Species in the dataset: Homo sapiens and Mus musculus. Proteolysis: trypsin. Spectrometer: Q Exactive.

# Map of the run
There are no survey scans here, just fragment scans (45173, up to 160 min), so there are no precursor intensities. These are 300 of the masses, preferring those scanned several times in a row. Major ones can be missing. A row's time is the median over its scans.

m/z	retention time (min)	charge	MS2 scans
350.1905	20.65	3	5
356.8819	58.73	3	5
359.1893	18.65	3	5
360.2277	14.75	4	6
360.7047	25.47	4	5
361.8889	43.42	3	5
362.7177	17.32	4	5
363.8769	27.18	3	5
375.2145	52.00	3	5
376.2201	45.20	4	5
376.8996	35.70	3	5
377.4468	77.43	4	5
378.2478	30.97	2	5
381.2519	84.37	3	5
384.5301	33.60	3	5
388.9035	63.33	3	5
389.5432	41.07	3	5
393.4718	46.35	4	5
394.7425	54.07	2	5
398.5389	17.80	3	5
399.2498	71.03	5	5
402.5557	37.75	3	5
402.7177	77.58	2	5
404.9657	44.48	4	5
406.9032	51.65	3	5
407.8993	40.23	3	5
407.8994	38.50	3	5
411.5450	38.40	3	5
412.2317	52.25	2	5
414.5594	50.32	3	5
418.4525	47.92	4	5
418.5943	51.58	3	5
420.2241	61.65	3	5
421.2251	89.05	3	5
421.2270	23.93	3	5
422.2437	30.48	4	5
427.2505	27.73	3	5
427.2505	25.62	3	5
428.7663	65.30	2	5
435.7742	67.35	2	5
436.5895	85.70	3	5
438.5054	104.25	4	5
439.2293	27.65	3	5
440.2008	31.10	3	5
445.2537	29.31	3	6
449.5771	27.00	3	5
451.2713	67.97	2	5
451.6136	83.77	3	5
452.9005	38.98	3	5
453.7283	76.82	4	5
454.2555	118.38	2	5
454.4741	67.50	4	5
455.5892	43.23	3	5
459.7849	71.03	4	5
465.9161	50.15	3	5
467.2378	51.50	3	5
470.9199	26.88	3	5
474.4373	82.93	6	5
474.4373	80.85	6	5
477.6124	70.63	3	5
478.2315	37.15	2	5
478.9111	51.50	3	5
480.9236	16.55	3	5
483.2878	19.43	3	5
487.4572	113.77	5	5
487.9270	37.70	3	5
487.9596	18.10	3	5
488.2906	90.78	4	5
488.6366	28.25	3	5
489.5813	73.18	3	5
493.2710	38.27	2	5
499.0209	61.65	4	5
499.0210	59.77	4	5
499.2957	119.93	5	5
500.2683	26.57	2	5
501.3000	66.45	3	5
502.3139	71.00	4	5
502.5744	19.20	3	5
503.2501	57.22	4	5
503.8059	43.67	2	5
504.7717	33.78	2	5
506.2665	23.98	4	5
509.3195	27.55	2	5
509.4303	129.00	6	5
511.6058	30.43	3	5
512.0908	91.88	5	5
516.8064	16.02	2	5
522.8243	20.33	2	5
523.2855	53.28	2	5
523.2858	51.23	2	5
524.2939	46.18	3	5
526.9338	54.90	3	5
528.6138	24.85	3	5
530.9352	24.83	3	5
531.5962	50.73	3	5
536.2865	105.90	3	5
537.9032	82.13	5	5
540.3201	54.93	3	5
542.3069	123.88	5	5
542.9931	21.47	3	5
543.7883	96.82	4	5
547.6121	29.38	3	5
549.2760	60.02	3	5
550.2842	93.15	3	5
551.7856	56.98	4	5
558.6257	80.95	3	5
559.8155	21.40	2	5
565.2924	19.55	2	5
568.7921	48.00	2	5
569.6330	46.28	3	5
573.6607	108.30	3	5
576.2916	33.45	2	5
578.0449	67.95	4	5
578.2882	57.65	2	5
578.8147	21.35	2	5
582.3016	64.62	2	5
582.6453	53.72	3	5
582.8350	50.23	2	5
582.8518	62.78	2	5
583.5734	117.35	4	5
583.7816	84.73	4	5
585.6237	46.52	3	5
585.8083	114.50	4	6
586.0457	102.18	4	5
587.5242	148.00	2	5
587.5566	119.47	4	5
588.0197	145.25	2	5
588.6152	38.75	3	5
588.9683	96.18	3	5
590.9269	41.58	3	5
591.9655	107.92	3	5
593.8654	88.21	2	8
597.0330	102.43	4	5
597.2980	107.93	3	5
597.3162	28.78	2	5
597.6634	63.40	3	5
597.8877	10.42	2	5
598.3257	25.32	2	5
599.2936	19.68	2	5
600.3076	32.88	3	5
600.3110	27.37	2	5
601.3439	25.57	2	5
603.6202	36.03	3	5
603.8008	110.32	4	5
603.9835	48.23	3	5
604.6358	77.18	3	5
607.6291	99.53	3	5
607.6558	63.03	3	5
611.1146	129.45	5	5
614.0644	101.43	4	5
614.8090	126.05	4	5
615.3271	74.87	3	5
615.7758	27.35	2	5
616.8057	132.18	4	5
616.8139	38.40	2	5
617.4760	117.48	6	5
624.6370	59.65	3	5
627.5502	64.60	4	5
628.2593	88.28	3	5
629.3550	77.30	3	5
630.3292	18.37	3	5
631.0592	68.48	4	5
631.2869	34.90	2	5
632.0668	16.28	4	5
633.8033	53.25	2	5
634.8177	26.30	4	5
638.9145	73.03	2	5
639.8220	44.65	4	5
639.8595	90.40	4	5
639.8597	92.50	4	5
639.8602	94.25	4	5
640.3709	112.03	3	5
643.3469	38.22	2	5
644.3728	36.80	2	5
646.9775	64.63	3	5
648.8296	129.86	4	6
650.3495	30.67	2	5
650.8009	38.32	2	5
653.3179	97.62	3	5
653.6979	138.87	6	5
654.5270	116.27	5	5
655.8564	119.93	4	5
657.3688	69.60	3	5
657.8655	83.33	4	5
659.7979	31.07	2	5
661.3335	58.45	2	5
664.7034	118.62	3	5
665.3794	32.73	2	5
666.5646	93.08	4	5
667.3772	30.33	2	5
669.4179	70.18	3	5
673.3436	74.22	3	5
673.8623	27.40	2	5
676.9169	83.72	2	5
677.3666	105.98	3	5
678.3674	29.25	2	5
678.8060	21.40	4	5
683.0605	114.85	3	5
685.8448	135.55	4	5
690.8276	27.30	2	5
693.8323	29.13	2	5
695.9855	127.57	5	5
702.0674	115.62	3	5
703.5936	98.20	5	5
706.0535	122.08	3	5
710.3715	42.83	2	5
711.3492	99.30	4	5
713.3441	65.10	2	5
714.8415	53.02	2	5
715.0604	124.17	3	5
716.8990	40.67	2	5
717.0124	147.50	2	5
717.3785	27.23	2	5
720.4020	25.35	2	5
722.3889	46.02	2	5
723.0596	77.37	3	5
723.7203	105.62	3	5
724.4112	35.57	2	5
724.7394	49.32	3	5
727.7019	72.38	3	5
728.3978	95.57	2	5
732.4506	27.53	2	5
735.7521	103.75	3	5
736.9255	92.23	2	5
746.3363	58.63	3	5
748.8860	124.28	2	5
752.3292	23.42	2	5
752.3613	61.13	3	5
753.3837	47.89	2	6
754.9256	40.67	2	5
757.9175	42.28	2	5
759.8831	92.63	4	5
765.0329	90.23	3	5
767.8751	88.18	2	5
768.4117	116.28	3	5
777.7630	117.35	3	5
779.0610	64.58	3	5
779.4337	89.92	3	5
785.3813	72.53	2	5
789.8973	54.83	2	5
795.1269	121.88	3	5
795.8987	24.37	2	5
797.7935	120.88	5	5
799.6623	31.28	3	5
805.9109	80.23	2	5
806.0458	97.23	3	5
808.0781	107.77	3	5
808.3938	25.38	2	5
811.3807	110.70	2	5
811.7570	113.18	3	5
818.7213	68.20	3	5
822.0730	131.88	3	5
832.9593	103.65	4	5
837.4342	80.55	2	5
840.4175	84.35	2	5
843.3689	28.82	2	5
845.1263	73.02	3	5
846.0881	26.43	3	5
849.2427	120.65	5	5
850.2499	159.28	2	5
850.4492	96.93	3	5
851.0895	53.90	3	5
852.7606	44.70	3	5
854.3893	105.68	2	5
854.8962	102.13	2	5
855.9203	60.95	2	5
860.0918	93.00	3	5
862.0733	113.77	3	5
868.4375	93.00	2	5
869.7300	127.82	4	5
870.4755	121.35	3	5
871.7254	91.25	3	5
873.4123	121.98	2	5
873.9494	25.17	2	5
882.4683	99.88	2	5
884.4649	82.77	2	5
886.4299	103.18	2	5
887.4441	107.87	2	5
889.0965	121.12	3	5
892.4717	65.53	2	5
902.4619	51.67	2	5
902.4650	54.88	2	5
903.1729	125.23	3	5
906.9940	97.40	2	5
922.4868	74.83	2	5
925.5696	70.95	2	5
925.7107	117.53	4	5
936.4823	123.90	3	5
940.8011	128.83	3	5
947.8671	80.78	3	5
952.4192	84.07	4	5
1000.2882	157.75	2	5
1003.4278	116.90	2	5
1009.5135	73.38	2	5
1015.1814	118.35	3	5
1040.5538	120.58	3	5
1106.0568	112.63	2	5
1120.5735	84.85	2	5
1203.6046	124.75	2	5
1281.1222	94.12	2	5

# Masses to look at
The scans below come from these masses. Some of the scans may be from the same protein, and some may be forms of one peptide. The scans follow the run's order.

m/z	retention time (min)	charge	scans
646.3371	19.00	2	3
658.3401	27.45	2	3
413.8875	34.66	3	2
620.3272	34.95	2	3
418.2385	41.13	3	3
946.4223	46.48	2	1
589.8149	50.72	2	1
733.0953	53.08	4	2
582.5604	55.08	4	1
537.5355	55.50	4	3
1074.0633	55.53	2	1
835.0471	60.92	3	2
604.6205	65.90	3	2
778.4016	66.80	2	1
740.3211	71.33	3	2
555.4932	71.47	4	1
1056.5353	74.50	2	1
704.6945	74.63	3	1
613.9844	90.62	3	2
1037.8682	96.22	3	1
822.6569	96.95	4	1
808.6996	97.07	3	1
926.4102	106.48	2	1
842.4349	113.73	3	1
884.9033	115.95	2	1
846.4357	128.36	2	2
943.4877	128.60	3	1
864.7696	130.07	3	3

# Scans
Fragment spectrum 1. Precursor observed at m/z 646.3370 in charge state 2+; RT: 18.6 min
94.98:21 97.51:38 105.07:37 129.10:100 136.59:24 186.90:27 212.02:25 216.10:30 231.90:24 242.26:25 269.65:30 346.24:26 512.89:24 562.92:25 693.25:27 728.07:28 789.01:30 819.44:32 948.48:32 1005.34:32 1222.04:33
Leading candidate: SQKEINDMKAK (prob. 0.90)
Peaks accounted for:
129.10 → y1-H2O
216.10 → b2
346.24 → y3
819.44 → y7
948.48 → y8

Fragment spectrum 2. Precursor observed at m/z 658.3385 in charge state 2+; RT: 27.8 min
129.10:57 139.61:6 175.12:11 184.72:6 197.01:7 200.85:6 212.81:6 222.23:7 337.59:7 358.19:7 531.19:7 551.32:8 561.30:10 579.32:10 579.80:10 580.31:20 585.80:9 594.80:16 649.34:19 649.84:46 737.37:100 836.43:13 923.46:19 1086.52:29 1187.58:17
Leading candidate: KTYSVPAHQER (prob. 0.99)
Peaks accounted for:
175.12 → y1
551.32 → a5
561.30 → b5-H2O
579.32 → b5
649.34 → prec-H2O²⁺
737.37 → y6
836.43 → y7
923.46 → y8
1086.52 → y9
1187.58 → y10

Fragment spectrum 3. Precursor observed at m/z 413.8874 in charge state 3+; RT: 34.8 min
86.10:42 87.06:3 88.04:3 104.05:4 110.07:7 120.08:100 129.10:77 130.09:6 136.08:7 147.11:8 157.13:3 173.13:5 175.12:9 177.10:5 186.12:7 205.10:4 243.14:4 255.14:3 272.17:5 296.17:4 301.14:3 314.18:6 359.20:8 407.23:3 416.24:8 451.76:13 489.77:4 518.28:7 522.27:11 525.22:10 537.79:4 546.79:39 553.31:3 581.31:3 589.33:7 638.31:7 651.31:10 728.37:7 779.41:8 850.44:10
Leading candidate: FGGKAKEYSPR (prob. 0.99)
Peaks accounted for:
120.08 → F immonium
136.08 → Y immonium
175.12 → y1
177.10 → a2
186.12 → int GK
205.10 → b2
243.14 → int GGK
255.14 → y2-NH3
272.17 → y2
314.18 → int GGKA
359.20 → y3
489.77 → y8²⁺
518.28 → y9²⁺
522.27 → y4
537.79 → y10-H2O²⁺
546.79 → y10²⁺
651.31 → y5
779.41 → y6
850.44 → y7

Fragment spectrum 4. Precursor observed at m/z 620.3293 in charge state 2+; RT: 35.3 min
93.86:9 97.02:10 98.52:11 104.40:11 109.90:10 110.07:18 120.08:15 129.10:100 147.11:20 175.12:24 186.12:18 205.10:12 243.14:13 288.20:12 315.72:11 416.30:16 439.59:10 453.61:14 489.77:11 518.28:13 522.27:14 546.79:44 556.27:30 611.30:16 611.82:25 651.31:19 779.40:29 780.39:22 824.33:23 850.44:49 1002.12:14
Same neutral mass as scan 3, in a different charge state and at about the same time. The peaks in common include that scan's y1, y4, y5, y6, y7, y8²⁺, y9²⁺ and y10²⁺.
Leading candidate: FGGKAKEYSPR (prob. 0.99)
Peaks accounted for:
120.08 → F immonium
175.12 → y1
205.10 → b2
243.14 → int GGK
489.77 → y8²⁺
518.28 → y9²⁺
522.27 → y4
546.79 → y10²⁺
611.82 → prec-NH3²⁺
651.31 → y5
779.40 → y6
850.44 → y7

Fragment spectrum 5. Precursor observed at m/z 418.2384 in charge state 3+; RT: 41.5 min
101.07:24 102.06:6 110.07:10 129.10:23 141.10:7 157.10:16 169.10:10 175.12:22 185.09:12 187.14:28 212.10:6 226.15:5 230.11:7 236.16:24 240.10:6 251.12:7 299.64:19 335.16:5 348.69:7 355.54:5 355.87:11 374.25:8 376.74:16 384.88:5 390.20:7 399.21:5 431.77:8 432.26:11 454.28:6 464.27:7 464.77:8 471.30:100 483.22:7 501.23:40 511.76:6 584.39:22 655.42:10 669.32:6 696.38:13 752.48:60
Leading candidate: PSSTQPALPKAR (prob. 0.99)
Peaks accounted for:
101.07 → Q immonium
141.10 → int PA-CO
157.10 → a2
169.10 → int PA
175.12 → y1
185.09 → b2
212.10 → int TQ-H2O
226.15 → int PK
230.11 → int TQ
236.16 → y4²⁺
374.25 → y3
376.74 → y7²⁺
432.26 → y8-NH3²⁺
454.28 → y4-NH3
471.30 → y4
483.22 → b5-H2O
501.23 → b5
584.39 → y5
655.42 → y6
669.32 → b7
752.48 → y7

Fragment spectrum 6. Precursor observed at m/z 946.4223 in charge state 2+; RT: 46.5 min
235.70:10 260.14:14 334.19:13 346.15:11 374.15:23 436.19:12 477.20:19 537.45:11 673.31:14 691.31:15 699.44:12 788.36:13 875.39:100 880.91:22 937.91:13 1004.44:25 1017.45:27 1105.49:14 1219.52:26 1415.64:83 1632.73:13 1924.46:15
Leading candidate: MKGC[Carbamidomethyl]PVNTEPSGPTC[Carbamidomethyl]EK (prob. 0.99)
Peaks accounted for:
260.14 → b2
346.15 → int KGC[Carbamidomethyl]
436.19 → y3
477.20 → b4
673.31 → b6
691.31 → y6
875.39 → y8
880.91 → y16²⁺
937.91 → prec-NH3²⁺
1004.44 → y9
1017.45 → b9
1105.49 → y10
1219.52 → y11
1415.64 → y13

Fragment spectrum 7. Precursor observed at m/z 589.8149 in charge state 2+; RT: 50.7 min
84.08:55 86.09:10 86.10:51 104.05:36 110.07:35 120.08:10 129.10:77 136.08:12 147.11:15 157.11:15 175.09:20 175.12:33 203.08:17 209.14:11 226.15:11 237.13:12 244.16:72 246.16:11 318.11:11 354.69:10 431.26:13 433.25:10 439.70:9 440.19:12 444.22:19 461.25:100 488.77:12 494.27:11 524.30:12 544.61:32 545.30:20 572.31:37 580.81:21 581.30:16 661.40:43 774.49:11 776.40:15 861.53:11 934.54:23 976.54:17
Leading candidate: MADSLASKVTR (prob. 0.99)
Peaks accounted for:
84.08 → K-NH3 immonium
86.10 → L/I immonium
104.05 → M immonium
157.11 → y1-H2O
175.09 → a2
175.12 → y1
203.08 → b2
318.11 → b3
431.26 → y8²⁺
488.77 → y9²⁺
524.30 → y10²⁺
580.81 → prec-H2O²⁺
581.30 → prec-NH3²⁺
661.40 → y6
774.49 → y7
976.54 → y9

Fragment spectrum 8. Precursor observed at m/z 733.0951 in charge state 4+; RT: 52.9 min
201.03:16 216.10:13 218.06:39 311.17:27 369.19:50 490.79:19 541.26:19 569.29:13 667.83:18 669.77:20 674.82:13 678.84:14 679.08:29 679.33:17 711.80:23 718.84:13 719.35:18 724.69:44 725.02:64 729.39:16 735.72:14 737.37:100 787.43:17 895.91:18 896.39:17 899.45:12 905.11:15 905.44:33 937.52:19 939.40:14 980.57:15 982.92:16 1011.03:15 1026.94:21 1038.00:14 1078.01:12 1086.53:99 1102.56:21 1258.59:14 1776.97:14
Leading candidate: GC[Carbamidomethyl]PVNTEPSGPTC[Carbamidomethyl]EKKTYSVPAHQER (prob. 0.90)
Peaks accounted for:
216.10 → int NT
218.06 → b2
311.17 → int PVN
369.19 → y6²⁺
541.26 → int PVNTE
569.29 → y4
718.84 → y25⁴⁺
719.35 → y6-H2O
724.69 → y19³⁺
725.02 → y19³⁺ isotope
737.37 → y6
905.44 → y8-H2O
1038.00 → y18²⁺
1078.01 → y19-NH3²⁺
1086.53 → y9
1258.59 → y22²⁺

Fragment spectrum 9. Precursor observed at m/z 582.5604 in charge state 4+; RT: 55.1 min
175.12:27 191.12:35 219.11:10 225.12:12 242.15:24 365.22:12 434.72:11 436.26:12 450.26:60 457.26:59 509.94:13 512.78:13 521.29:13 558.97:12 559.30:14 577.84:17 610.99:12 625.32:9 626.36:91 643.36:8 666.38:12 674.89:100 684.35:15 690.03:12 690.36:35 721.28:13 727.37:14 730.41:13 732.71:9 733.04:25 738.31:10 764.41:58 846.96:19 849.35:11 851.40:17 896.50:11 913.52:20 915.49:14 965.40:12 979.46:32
Leading candidate: AQRPEAASKRPRAGSSDAGSTVK (prob. 0.60)
Peaks accounted for:
450.26 → b12³⁺
558.97 → y17³⁺
559.30 → y17³⁺ isotope
666.38 → b12-NH3²⁺
674.89 → b12²⁺
730.41 → b14-NH3²⁺
851.40 → y9
979.46 → y11

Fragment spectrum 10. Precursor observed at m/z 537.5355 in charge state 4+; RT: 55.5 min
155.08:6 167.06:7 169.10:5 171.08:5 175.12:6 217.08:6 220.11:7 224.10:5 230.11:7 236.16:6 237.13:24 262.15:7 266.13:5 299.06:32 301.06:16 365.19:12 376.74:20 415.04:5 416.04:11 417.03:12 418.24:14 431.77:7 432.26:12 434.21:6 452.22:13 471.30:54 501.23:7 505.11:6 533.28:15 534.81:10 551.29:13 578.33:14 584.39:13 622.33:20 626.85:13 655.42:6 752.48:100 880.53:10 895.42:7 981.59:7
Against scan 5, this peptide measures about 894.42 Da heavier. The peaks in common include scan 5's y1, y4, y4²⁺, y5, y6, y7 and y7²⁺.
Leading candidate: VHQSVATDGPSSTQPALPKAR (prob. 0.99)
Peaks accounted for:
155.08 → int GP
169.10 → int PA
175.12 → y1
217.08 → int TD
230.11 → int TQ
236.16 → y4²⁺
237.13 → b2
266.13 → int HQ
365.19 → b3
376.74 → y7²⁺
418.24 → y12³⁺
432.26 → y8-NH3²⁺
434.21 → b4-H2O
452.22 → b4
471.30 → y4
501.23 → int PSSTQ
533.28 → prec-NH3⁴⁺
534.81 → y10²⁺
551.29 → b5
578.33 → y11²⁺
584.39 → y5
622.33 → b6
626.85 → y12²⁺
655.42 → y6
752.48 → y7
880.53 → y8
895.42 → b9
981.59 → y9

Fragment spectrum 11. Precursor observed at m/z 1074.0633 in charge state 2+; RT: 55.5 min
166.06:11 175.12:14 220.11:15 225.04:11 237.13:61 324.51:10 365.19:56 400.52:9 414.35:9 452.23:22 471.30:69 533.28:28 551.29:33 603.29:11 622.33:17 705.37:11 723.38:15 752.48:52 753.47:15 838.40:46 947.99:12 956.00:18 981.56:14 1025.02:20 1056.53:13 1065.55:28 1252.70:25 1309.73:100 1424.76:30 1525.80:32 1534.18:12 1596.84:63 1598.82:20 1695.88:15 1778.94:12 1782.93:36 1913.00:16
Same neutral mass as scan 10, in a different charge state and at about the same time. Shared peaks include scan 10's b2, b3, b4, b5, b6, y1, y4 and y7.
Leading candidate: VHQSVATDGPSSTQPALPKAR (prob. 0.99)
Peaks accounted for:
175.12 → y1
237.13 → b2
365.19 → b3
452.23 → b4
471.30 → y4
533.28 → b5-H2O
551.29 → b5
622.33 → b6
705.37 → b7-H2O
723.38 → b7
752.48 → y7
838.40 → b8
956.00 → y19²⁺
1065.55 → prec-NH3²⁺
1252.70 → y12
1309.73 → y13
1424.76 → y14
1525.80 → y15
1596.84 → y16
1695.88 → y17
1782.93 → y18

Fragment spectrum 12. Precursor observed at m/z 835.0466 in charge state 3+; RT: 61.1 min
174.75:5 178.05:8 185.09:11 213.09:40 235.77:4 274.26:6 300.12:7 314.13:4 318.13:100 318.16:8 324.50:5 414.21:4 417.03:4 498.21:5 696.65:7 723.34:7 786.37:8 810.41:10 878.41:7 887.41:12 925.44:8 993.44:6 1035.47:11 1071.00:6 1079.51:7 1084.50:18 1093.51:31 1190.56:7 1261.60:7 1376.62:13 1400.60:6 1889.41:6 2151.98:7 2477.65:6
Leading candidate: EQREKDSVMSAN[Deamidated]GKPDPDTVPDS (prob. 0.85)
Peaks accounted for:
185.09 → int PD-CO
213.09 → int PD
300.12 → y3-H2O
314.13 → int PDT
318.13 → y3
414.21 → b3
786.37 → b6
878.41 → b16-H2O²⁺
887.41 → b16²⁺
993.44 → b18²⁺
1035.47 → b19-NH3²⁺
1084.50 → b20-H2O²⁺
1093.51 → b20²⁺
1190.56 → b10
1261.60 → b11
1376.62 → b12
1400.60 → y14

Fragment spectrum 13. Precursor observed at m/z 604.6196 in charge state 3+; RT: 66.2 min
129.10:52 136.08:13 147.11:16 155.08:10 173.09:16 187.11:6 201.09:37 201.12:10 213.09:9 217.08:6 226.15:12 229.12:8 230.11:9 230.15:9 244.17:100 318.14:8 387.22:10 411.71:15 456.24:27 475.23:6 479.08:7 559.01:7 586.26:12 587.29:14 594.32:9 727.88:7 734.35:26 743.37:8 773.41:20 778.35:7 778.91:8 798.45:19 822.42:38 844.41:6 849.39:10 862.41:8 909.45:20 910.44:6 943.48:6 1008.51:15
Leading candidate: TKSESTSGATQFMPDPK (prob. 0.99)
Peaks accounted for:
129.10 → y1-H2O
147.11 → y1
226.15 → y2-H2O
230.11 → int GAT
230.15 → b2
244.17 → y2
456.24 → y4
587.29 → y5
734.35 → y6
778.35 → b8
849.39 → b9
862.41 → y7

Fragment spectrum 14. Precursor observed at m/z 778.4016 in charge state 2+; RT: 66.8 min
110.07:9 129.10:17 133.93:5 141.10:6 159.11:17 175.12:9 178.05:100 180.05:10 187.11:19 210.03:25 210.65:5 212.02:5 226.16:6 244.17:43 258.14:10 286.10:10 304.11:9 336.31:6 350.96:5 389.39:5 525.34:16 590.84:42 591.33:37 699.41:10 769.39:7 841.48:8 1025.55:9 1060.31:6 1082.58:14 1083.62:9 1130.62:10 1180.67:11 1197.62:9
Leading candidate: SVATDGPSSTQPALPK (prob. 0.99)
Peaks accounted for:
129.10 → y1-H2O
159.11 → a2
187.11 → b2
226.16 → y2-H2O
244.17 → y2
258.14 → b3
525.34 → y5
769.39 → prec-H2O²⁺
841.48 → y8
1082.58 → y11
1197.62 → y12

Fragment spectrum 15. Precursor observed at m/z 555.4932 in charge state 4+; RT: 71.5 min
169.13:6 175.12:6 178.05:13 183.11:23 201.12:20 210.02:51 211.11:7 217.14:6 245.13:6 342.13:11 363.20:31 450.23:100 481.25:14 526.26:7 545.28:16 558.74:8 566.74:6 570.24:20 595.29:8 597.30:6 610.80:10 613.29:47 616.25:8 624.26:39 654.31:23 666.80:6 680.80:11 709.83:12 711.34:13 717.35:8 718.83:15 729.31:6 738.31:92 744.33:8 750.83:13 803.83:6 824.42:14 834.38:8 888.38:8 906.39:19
Leading candidate: LMDHGQSHPEDIDMYSTRS (prob. 0.90)
Peaks accounted for:
217.14 → a2
245.13 → y2-NH3
342.13 → int PED
363.20 → y3
450.23 → y4
566.74 → b10²⁺
570.24 → int PEDID
595.29 → y5-H2O
613.29 → y5
624.26 → b11²⁺
680.80 → b12²⁺
729.31 → b13-H2O²⁺
738.31 → b13²⁺
744.33 → y6
803.83 → b14²⁺
888.38 → b8-H2O
906.39 → b8

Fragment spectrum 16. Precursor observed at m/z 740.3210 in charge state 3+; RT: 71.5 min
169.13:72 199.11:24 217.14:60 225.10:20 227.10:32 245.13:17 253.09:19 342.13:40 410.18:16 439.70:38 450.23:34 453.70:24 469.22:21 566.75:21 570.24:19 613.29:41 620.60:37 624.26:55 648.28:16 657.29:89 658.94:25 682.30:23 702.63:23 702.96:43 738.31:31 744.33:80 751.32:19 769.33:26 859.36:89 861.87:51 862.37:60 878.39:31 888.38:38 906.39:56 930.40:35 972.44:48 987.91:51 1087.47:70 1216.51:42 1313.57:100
Same neutral mass as scan 15, at another charge and at about the same time. The peaks in common include scan 15's b8, b10²⁺, b11²⁺, b13²⁺, y4, y5 and y6.
Leading candidate: LMDHGQSHPEDIDMYSTRS (prob. 0.99)
Peaks accounted for:
199.11 → int PE-CO
217.14 → a2
225.10 → int SH
227.10 → int PE
245.13 → b2
253.09 → int DH
342.13 → int PED
410.18 → int HGQS
450.23 → y4
453.70 → b8²⁺
566.75 → b10²⁺
570.24 → int PEDID
613.29 → y5
620.60 → y16³⁺
624.26 → b11²⁺
648.28 → y11-H2O²⁺
657.29 → y11²⁺
658.94 → y17³⁺
682.30 → b6
702.63 → y18³⁺
702.96 → y18³⁺ isotope
738.31 → b13²⁺
744.33 → y6
751.32 → b7-H2O
769.33 → b7
859.36 → y7
861.87 → y15²⁺
862.37 → y15²⁺ isotope
878.39 → a8
888.38 → b8-H2O
906.39 → b8
930.40 → y16²⁺
972.44 → y8
987.91 → y17²⁺
1087.47 → y9
1216.51 → y10
1313.57 → y11

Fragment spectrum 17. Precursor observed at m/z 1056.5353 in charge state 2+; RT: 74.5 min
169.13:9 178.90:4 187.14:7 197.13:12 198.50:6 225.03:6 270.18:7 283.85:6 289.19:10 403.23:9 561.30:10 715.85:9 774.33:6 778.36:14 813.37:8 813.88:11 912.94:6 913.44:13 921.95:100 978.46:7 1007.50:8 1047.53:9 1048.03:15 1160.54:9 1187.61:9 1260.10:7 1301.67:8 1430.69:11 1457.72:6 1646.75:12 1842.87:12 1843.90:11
Leading candidate: VGIPVTDENGNRLGESANAAK (prob. 0.90)
Peaks accounted for:
169.13 → int PV-CO
197.13 → int PV
270.18 → b3
289.19 → y3
403.23 → y4
561.30 → y6
715.85 → y14²⁺
912.94 → y18-H2O²⁺
913.44 → y18-NH3²⁺
921.95 → y18²⁺
1047.53 → prec-H2O²⁺
1048.03 → prec-NH3²⁺
1187.61 → y12
1430.69 → y14
1646.75 → y16
1842.87 → y18

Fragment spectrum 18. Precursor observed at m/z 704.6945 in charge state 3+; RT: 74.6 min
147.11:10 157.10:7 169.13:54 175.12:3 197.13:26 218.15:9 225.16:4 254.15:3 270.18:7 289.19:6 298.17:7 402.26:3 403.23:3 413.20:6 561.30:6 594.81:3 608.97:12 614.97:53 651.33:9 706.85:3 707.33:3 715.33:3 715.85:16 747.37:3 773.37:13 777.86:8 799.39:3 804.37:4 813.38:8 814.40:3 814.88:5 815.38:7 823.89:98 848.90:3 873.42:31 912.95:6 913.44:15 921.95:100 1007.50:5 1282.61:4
The same neutral mass as scan 17, in a different charge state and at about the same time. The peaks in common include that scan's b3, y3, y4, y6, y14²⁺ and y18²⁺.
Leading candidate: VGIPVTDENGNRLGESANAAK (prob. 0.99)
Peaks accounted for:
147.11 → y1
157.10 → b2
169.13 → int PV-CO
197.13 → int PV
218.15 → y2
270.18 → b3
289.19 → y3
298.17 → int PVT
403.23 → y4
413.20 → int PVTD
561.30 → y6
614.97 → y18³⁺
651.33 → y13²⁺
706.85 → y14-H2O²⁺
707.33 → y14-NH3²⁺
715.85 → y14²⁺
747.37 → y8
773.37 → y15²⁺
814.88 → y16-H2O²⁺
815.38 → y16-NH3²⁺
823.89 → y16²⁺
873.42 → y17²⁺
912.95 → y18-H2O²⁺
913.44 → y18-NH3²⁺
921.95 → y18²⁺

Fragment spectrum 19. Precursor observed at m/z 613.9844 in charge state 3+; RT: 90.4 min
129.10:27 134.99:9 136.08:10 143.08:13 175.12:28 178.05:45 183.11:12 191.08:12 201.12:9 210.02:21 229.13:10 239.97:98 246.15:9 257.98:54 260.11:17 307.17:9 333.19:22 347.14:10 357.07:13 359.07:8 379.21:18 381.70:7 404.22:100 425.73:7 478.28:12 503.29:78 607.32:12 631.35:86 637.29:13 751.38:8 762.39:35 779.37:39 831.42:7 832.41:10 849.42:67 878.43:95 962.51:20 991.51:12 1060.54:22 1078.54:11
Leading candidate: LQHVEDGVLSMQVASAR (prob. 0.99)
Peaks accounted for:
175.12 → y1
183.11 → int LS-H2O
201.12 → int LS
229.13 → y2-NH3
246.15 → y2
260.11 → int MQ
307.17 → y6-H2O²⁺
333.19 → y3
347.14 → int SMQ
379.21 → b3
381.70 → y7²⁺
404.22 → y4
478.28 → b4
503.29 → y5
607.32 → b5
631.35 → y6
762.39 → y7
779.37 → b7
831.42 → y8-H2O
849.42 → y8
878.43 → b8
962.51 → y9
991.51 → b9
1060.54 → b10-H2O
1078.54 → b10

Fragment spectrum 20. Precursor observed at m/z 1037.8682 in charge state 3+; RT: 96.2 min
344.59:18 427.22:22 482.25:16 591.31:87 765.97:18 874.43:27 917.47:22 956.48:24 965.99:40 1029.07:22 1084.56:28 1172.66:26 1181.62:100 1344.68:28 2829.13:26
Leading candidate: QKVEQNAAPSHTKFSIYPPIPGEESSLR picked at isotope +1 (prob. 0.25); else QKVEQN[Deamidated]AAPSHTKFSIYPPIPGEESSLR (prob. 0.25); else QKVEQ[Deamidated]NAAPSHTKFSIYPPIPGEESSLR (prob. 0.05)
Peaks accounted for (first sequence):
591.31 → y5
874.43 → y8
956.48 → b17-H2O²⁺
1084.56 → y10
1181.62 → y11
1344.68 → y12

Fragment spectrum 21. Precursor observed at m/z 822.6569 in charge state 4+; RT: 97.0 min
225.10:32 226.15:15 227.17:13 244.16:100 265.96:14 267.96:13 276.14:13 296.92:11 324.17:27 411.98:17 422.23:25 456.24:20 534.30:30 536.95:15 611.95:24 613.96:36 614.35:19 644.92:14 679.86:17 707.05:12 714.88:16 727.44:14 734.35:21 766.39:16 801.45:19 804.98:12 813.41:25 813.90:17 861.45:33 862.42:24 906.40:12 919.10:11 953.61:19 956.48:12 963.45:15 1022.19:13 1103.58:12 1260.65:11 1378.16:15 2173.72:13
Relative to scan 13, this peptide measures about 1475.76 Da heavier. Recurring here: that scan's y2, y4 and y6.
Leading candidate: HSVPLPTELSSEAKTKSESTSGATQFMPDPK (prob. 0.90)
Peaks accounted for:
225.10 → b2
226.15 → y2-H2O
244.16 → y2
324.17 → b3
422.23 → b8-H2O²⁺
456.24 → y4
534.30 → b5
734.35 → y6
861.45 → b8

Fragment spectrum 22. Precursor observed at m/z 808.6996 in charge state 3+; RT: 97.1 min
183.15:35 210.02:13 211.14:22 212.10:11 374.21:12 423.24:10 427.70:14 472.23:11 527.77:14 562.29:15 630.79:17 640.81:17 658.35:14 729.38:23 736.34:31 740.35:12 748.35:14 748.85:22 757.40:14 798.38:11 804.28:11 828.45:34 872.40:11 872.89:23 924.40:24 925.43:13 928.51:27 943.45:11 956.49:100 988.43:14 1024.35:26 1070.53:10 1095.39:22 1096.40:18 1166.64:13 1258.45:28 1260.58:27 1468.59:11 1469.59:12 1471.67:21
Leading candidate: MVERGIAAQPLYAGYC[Carbamidomethyl]NHENM (prob. 0.90)
Peaks accounted for:
374.21 → int PLY
729.38 → b14²⁺
757.40 → b7
804.28 → y6
828.45 → b8
928.51 → a9
956.49 → b9
1024.35 → y8
1095.39 → y9
1166.64 → b11
1258.45 → y10
1468.59 → y12
1469.59 → y12 isotope

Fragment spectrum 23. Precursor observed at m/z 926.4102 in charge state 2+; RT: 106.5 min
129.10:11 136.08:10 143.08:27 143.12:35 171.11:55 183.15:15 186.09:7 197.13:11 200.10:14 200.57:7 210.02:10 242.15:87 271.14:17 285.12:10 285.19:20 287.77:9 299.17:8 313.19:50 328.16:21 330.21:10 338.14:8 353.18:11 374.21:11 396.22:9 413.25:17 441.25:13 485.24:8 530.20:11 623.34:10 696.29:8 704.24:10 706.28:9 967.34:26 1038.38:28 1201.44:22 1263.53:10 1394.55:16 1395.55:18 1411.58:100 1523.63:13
Leading candidate: GIAAQPLYAGYCNHENM (prob. 0.99)
Peaks accounted for:
136.08 → Y immonium
143.08 → int AA
143.12 → a2
171.11 → b2
200.10 → int AQ
242.15 → b3
271.14 → int AAQ
285.19 → a4
313.19 → b4
374.21 → int PLY
413.25 → a5
441.25 → b5
530.20 → y4
967.34 → y8
1038.38 → y9
1201.44 → y10
1394.55 → y12-NH3
1395.55 → y12-NH3 isotope
1411.58 → y12

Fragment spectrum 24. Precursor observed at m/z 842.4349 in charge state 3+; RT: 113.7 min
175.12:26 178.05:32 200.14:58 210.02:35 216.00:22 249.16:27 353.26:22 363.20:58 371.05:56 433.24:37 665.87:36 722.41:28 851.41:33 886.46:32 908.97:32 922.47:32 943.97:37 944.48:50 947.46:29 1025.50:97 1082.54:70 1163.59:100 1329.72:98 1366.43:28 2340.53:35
Leading candidate: AKYIYDSAFHPDTGEKMILIGR (prob. 0.90)
Peaks accounted for:
175.12 → y1
200.14 → b2
363.20 → b3
886.46 → y16²⁺
943.97 → y17²⁺
944.48 → y17²⁺ isotope
1025.50 → y18²⁺
1163.59 → y20²⁺
1329.72 → y12

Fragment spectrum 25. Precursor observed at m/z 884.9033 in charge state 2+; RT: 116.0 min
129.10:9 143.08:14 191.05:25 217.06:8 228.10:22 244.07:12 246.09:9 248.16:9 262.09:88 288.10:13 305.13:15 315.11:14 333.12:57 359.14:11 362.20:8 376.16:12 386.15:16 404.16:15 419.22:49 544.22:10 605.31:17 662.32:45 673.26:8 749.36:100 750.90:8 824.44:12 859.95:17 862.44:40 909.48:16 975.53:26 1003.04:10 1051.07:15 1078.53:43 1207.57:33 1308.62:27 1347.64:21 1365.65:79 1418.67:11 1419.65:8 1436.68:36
Leading candidate: SCAAAGTECLISGWGNTK (prob. 0.99)
Peaks accounted for:
129.10 → y1-H2O
143.08 → int AA
191.05 → b2
244.07 → b3-H2O
246.09 → int CAA
248.16 → y2
262.09 → b3
305.13 → a4
315.11 → b4-H2O
333.12 → b4
362.20 → y3
376.16 → a5
386.15 → b5-H2O
404.16 → b5
419.22 → y4
544.22 → b7-H2O
605.31 → y5
662.32 → y6
673.26 → b8-H2O
749.36 → y7
862.44 → y8
975.53 → y9
1078.53 → y10
1207.57 → y11
1308.62 → y12
1347.64 → y13-H2O
1365.65 → y13
1418.67 → y14-H2O
1419.65 → y14-NH3
1436.68 → y14

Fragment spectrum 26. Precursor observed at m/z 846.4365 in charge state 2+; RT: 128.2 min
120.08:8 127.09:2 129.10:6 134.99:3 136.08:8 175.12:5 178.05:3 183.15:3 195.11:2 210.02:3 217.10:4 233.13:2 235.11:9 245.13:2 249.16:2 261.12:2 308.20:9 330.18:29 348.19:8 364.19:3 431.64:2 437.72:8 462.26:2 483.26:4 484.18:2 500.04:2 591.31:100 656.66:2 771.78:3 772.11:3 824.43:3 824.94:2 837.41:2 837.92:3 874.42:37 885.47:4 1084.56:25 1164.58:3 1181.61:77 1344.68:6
Leading candidate: FSIYPPIPGEESSLR (prob. 0.99)
Peaks accounted for:
120.08 → F immonium
136.08 → Y immonium
175.12 → y1
195.11 → int PP
217.10 → b2-H2O
233.13 → int YP-CO
235.11 → b2
261.12 → int YP
308.20 → int PPI
330.18 → b3-H2O
348.19 → b3
364.19 → int SIY
437.72 → y8²⁺
462.26 → y4
591.31 → y5
837.92 → prec-NH3²⁺
874.42 → y8
1084.56 → y10
1164.58 → y11-NH3
1181.61 → y11
1344.68 → y12

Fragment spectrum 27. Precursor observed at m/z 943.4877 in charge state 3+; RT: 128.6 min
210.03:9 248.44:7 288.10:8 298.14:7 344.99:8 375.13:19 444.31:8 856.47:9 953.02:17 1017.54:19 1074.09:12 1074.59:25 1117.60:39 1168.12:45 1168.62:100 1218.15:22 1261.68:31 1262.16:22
Leading candidate: SSMSVTSLEAELQAKIQESHPELRR picked at isotope +2 (prob. 0.90)
Peaks accounted for:
288.10 → b3-H2O
375.13 → b4-H2O
444.31 → y3
953.02 → y16²⁺
1017.54 → y17²⁺
1074.09 → y18²⁺
1074.59 → y18²⁺ isotope
1117.60 → y19²⁺
1168.12 → y20²⁺
1168.62 → y20²⁺ isotope

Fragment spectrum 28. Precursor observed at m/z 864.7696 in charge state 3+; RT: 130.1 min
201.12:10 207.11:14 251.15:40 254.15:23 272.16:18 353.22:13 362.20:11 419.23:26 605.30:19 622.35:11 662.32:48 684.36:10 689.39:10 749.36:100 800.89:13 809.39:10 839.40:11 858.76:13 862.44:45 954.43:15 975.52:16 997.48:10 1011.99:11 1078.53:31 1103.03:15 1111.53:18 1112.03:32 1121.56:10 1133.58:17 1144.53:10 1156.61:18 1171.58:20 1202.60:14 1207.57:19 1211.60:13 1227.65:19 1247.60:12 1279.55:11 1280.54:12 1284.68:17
Relative to scan 25, the neutral mass is about 823.49 Da heavier. Recurring here: that scan's y4, y5, y6, y7, y8, y9, y10 and y11. Moved by the same mass: that scan's b4 to 1156.61 (b12 here), b5 to 1227.65 (b13 here).
Leading candidate: VATVSLPRSCAAAGTECLISGWGNTK (prob. 0.99)
Peaks accounted for:
201.12 → int TV
254.15 → b3-H2O
272.16 → b3
353.22 → b4-H2O
362.20 → y3
419.23 → y4
605.30 → y5
662.32 → y6
684.36 → b15-H2O²⁺
749.36 → y7
809.39 → b17²⁺
858.76 → prec-H2O³⁺
862.44 → y8
954.43 → y19-NH3²⁺
975.52 → y9
1078.53 → y10
1103.03 → y22-NH3²⁺
1111.53 → y22²⁺
1112.03 → y22²⁺ isotope
1156.61 → b12
1202.60 → y24-H2O²⁺
1207.57 → y11
1211.60 → y24²⁺
1227.65 → b13
1284.68 → b14

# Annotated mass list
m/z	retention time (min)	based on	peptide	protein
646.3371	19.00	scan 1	SQKEINDMKAK	CKAP4
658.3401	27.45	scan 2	KTYSVPAHQER	HCCS
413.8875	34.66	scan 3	FGGKAKEYSPR	HCCS
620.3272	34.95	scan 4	FGGKAKEYSPR	HCCS
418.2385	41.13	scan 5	PSSTQPALPKAR	NDUFS7
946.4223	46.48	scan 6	MKGC[Carbamidomethyl]PVNTEPSGPTC[Carbamidomethyl]EK	HCCS
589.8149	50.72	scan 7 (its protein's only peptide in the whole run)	MADSLASKVTR	BET1L (rests on one peptide)
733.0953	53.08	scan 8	GC[Carbamidomethyl]PVNTEPSGPTC[Carbamidomethyl]EKKTYSVPAHQER	HCCS
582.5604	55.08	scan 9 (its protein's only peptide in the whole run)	AQRPEAASKRPRAGSSDAGSTVK (uncertain)	Top3a, if the peptide is right (rests on one peptide)
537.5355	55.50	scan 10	VHQSVATDGPSSTQPALPKAR	NDUFS7
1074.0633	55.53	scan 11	VHQSVATDGPSSTQPALPKAR	NDUFS7
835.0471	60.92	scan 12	EQREKDSVMSAN[Deamidated]GKPDPDTVPDS	MRPL10
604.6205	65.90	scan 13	TKSESTSGATQFMPDPK	APOOL
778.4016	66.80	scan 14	SVATDGPSSTQPALPK	NDUFS7
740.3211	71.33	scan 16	LMDHGQSHPEDIDMYSTRS	APOOL
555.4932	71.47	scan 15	LMDHGQSHPEDIDMYSTRS	APOOL
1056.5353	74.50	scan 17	VGIPVTDENGNRLGESANAAK	SFXN1
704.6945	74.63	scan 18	VGIPVTDENGNRLGESANAAK	SFXN1
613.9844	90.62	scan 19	LQHVEDGVLSMQVASAR	CKAP4
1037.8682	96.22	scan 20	QKVEQNAAPSHTKFSIYPPIPGEESSLR picked at isotope +1 (only a guess)	MRPS11, if the peptide is right
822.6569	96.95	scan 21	HSVPLPTELSSEAKTKSESTSGATQFMPDPK	APOOL
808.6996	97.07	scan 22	MVERGIAAQPLYAGYC[Carbamidomethyl]NHENM	HEXB
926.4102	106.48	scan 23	GIAAQPLYAGYCNHENM	HEXB
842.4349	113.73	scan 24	AKYIYDSAFHPDTGEKMILIGR	SFXN1
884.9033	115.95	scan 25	SCAAAGTECLISGWGNTK	Trypsin (P00761) of Sus scrofa, a contaminant
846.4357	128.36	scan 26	FSIYPPIPGEESSLR	MRPS11
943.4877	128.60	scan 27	SSMSVTSLEAELQAKIQESHPELRR picked at isotope +2	SFXN1
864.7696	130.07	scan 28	VATVSLPRSCAAAGTECLISGWGNTK	Trypsin (P00761) of Sus scrofa, a contaminant

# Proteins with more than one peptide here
- Scans 1 and 19: 2 peptides of Cytoskeleton-associated protein 4 (CKAP4, Q07065). These scans cover residues 262-272 and 413-429 of its 602 residues.
- Scans 2, 3, 4, 6 and 8: 4 peptides of Holocytochrome c-type synthase (HCCS, P53701). These scans cover residues 32-59 and 185-195 of its 268 residues.
- Scans 5, 10, 11 and 14: 3 peptides of NADH dehydrogenase [ubiquinone] iron-sulfur protein 7, mitochondrial (NDUFS7, O75251). These scans cover residues 30-50 of its 213 residues.
- Scans 13, 15, 16 and 21: 3 peptides of MICOS complex subunit MIC27 (APOOL, Q6UXV4). These scans cover residues 219-268 of its 268 residues.
- Scans 17, 18, 24 and 27: 3 peptides of Sideroflexin-1 (SFXN1, Q9H9B4). These scans cover residues 71-92, 203-223 and 291-315 of its 322 residues.
- Scans 22 and 23: 2 peptides of Beta-hexosaminidase subunit beta (HEXB, P07686). These scans cover residues 536-556 of its 556 residues.
- Scans 25 and 28: 2 peptides of Trypsin (P00761, Sus scrofa), a common contaminant. These scans cover residues 108-133 of its 231 residues.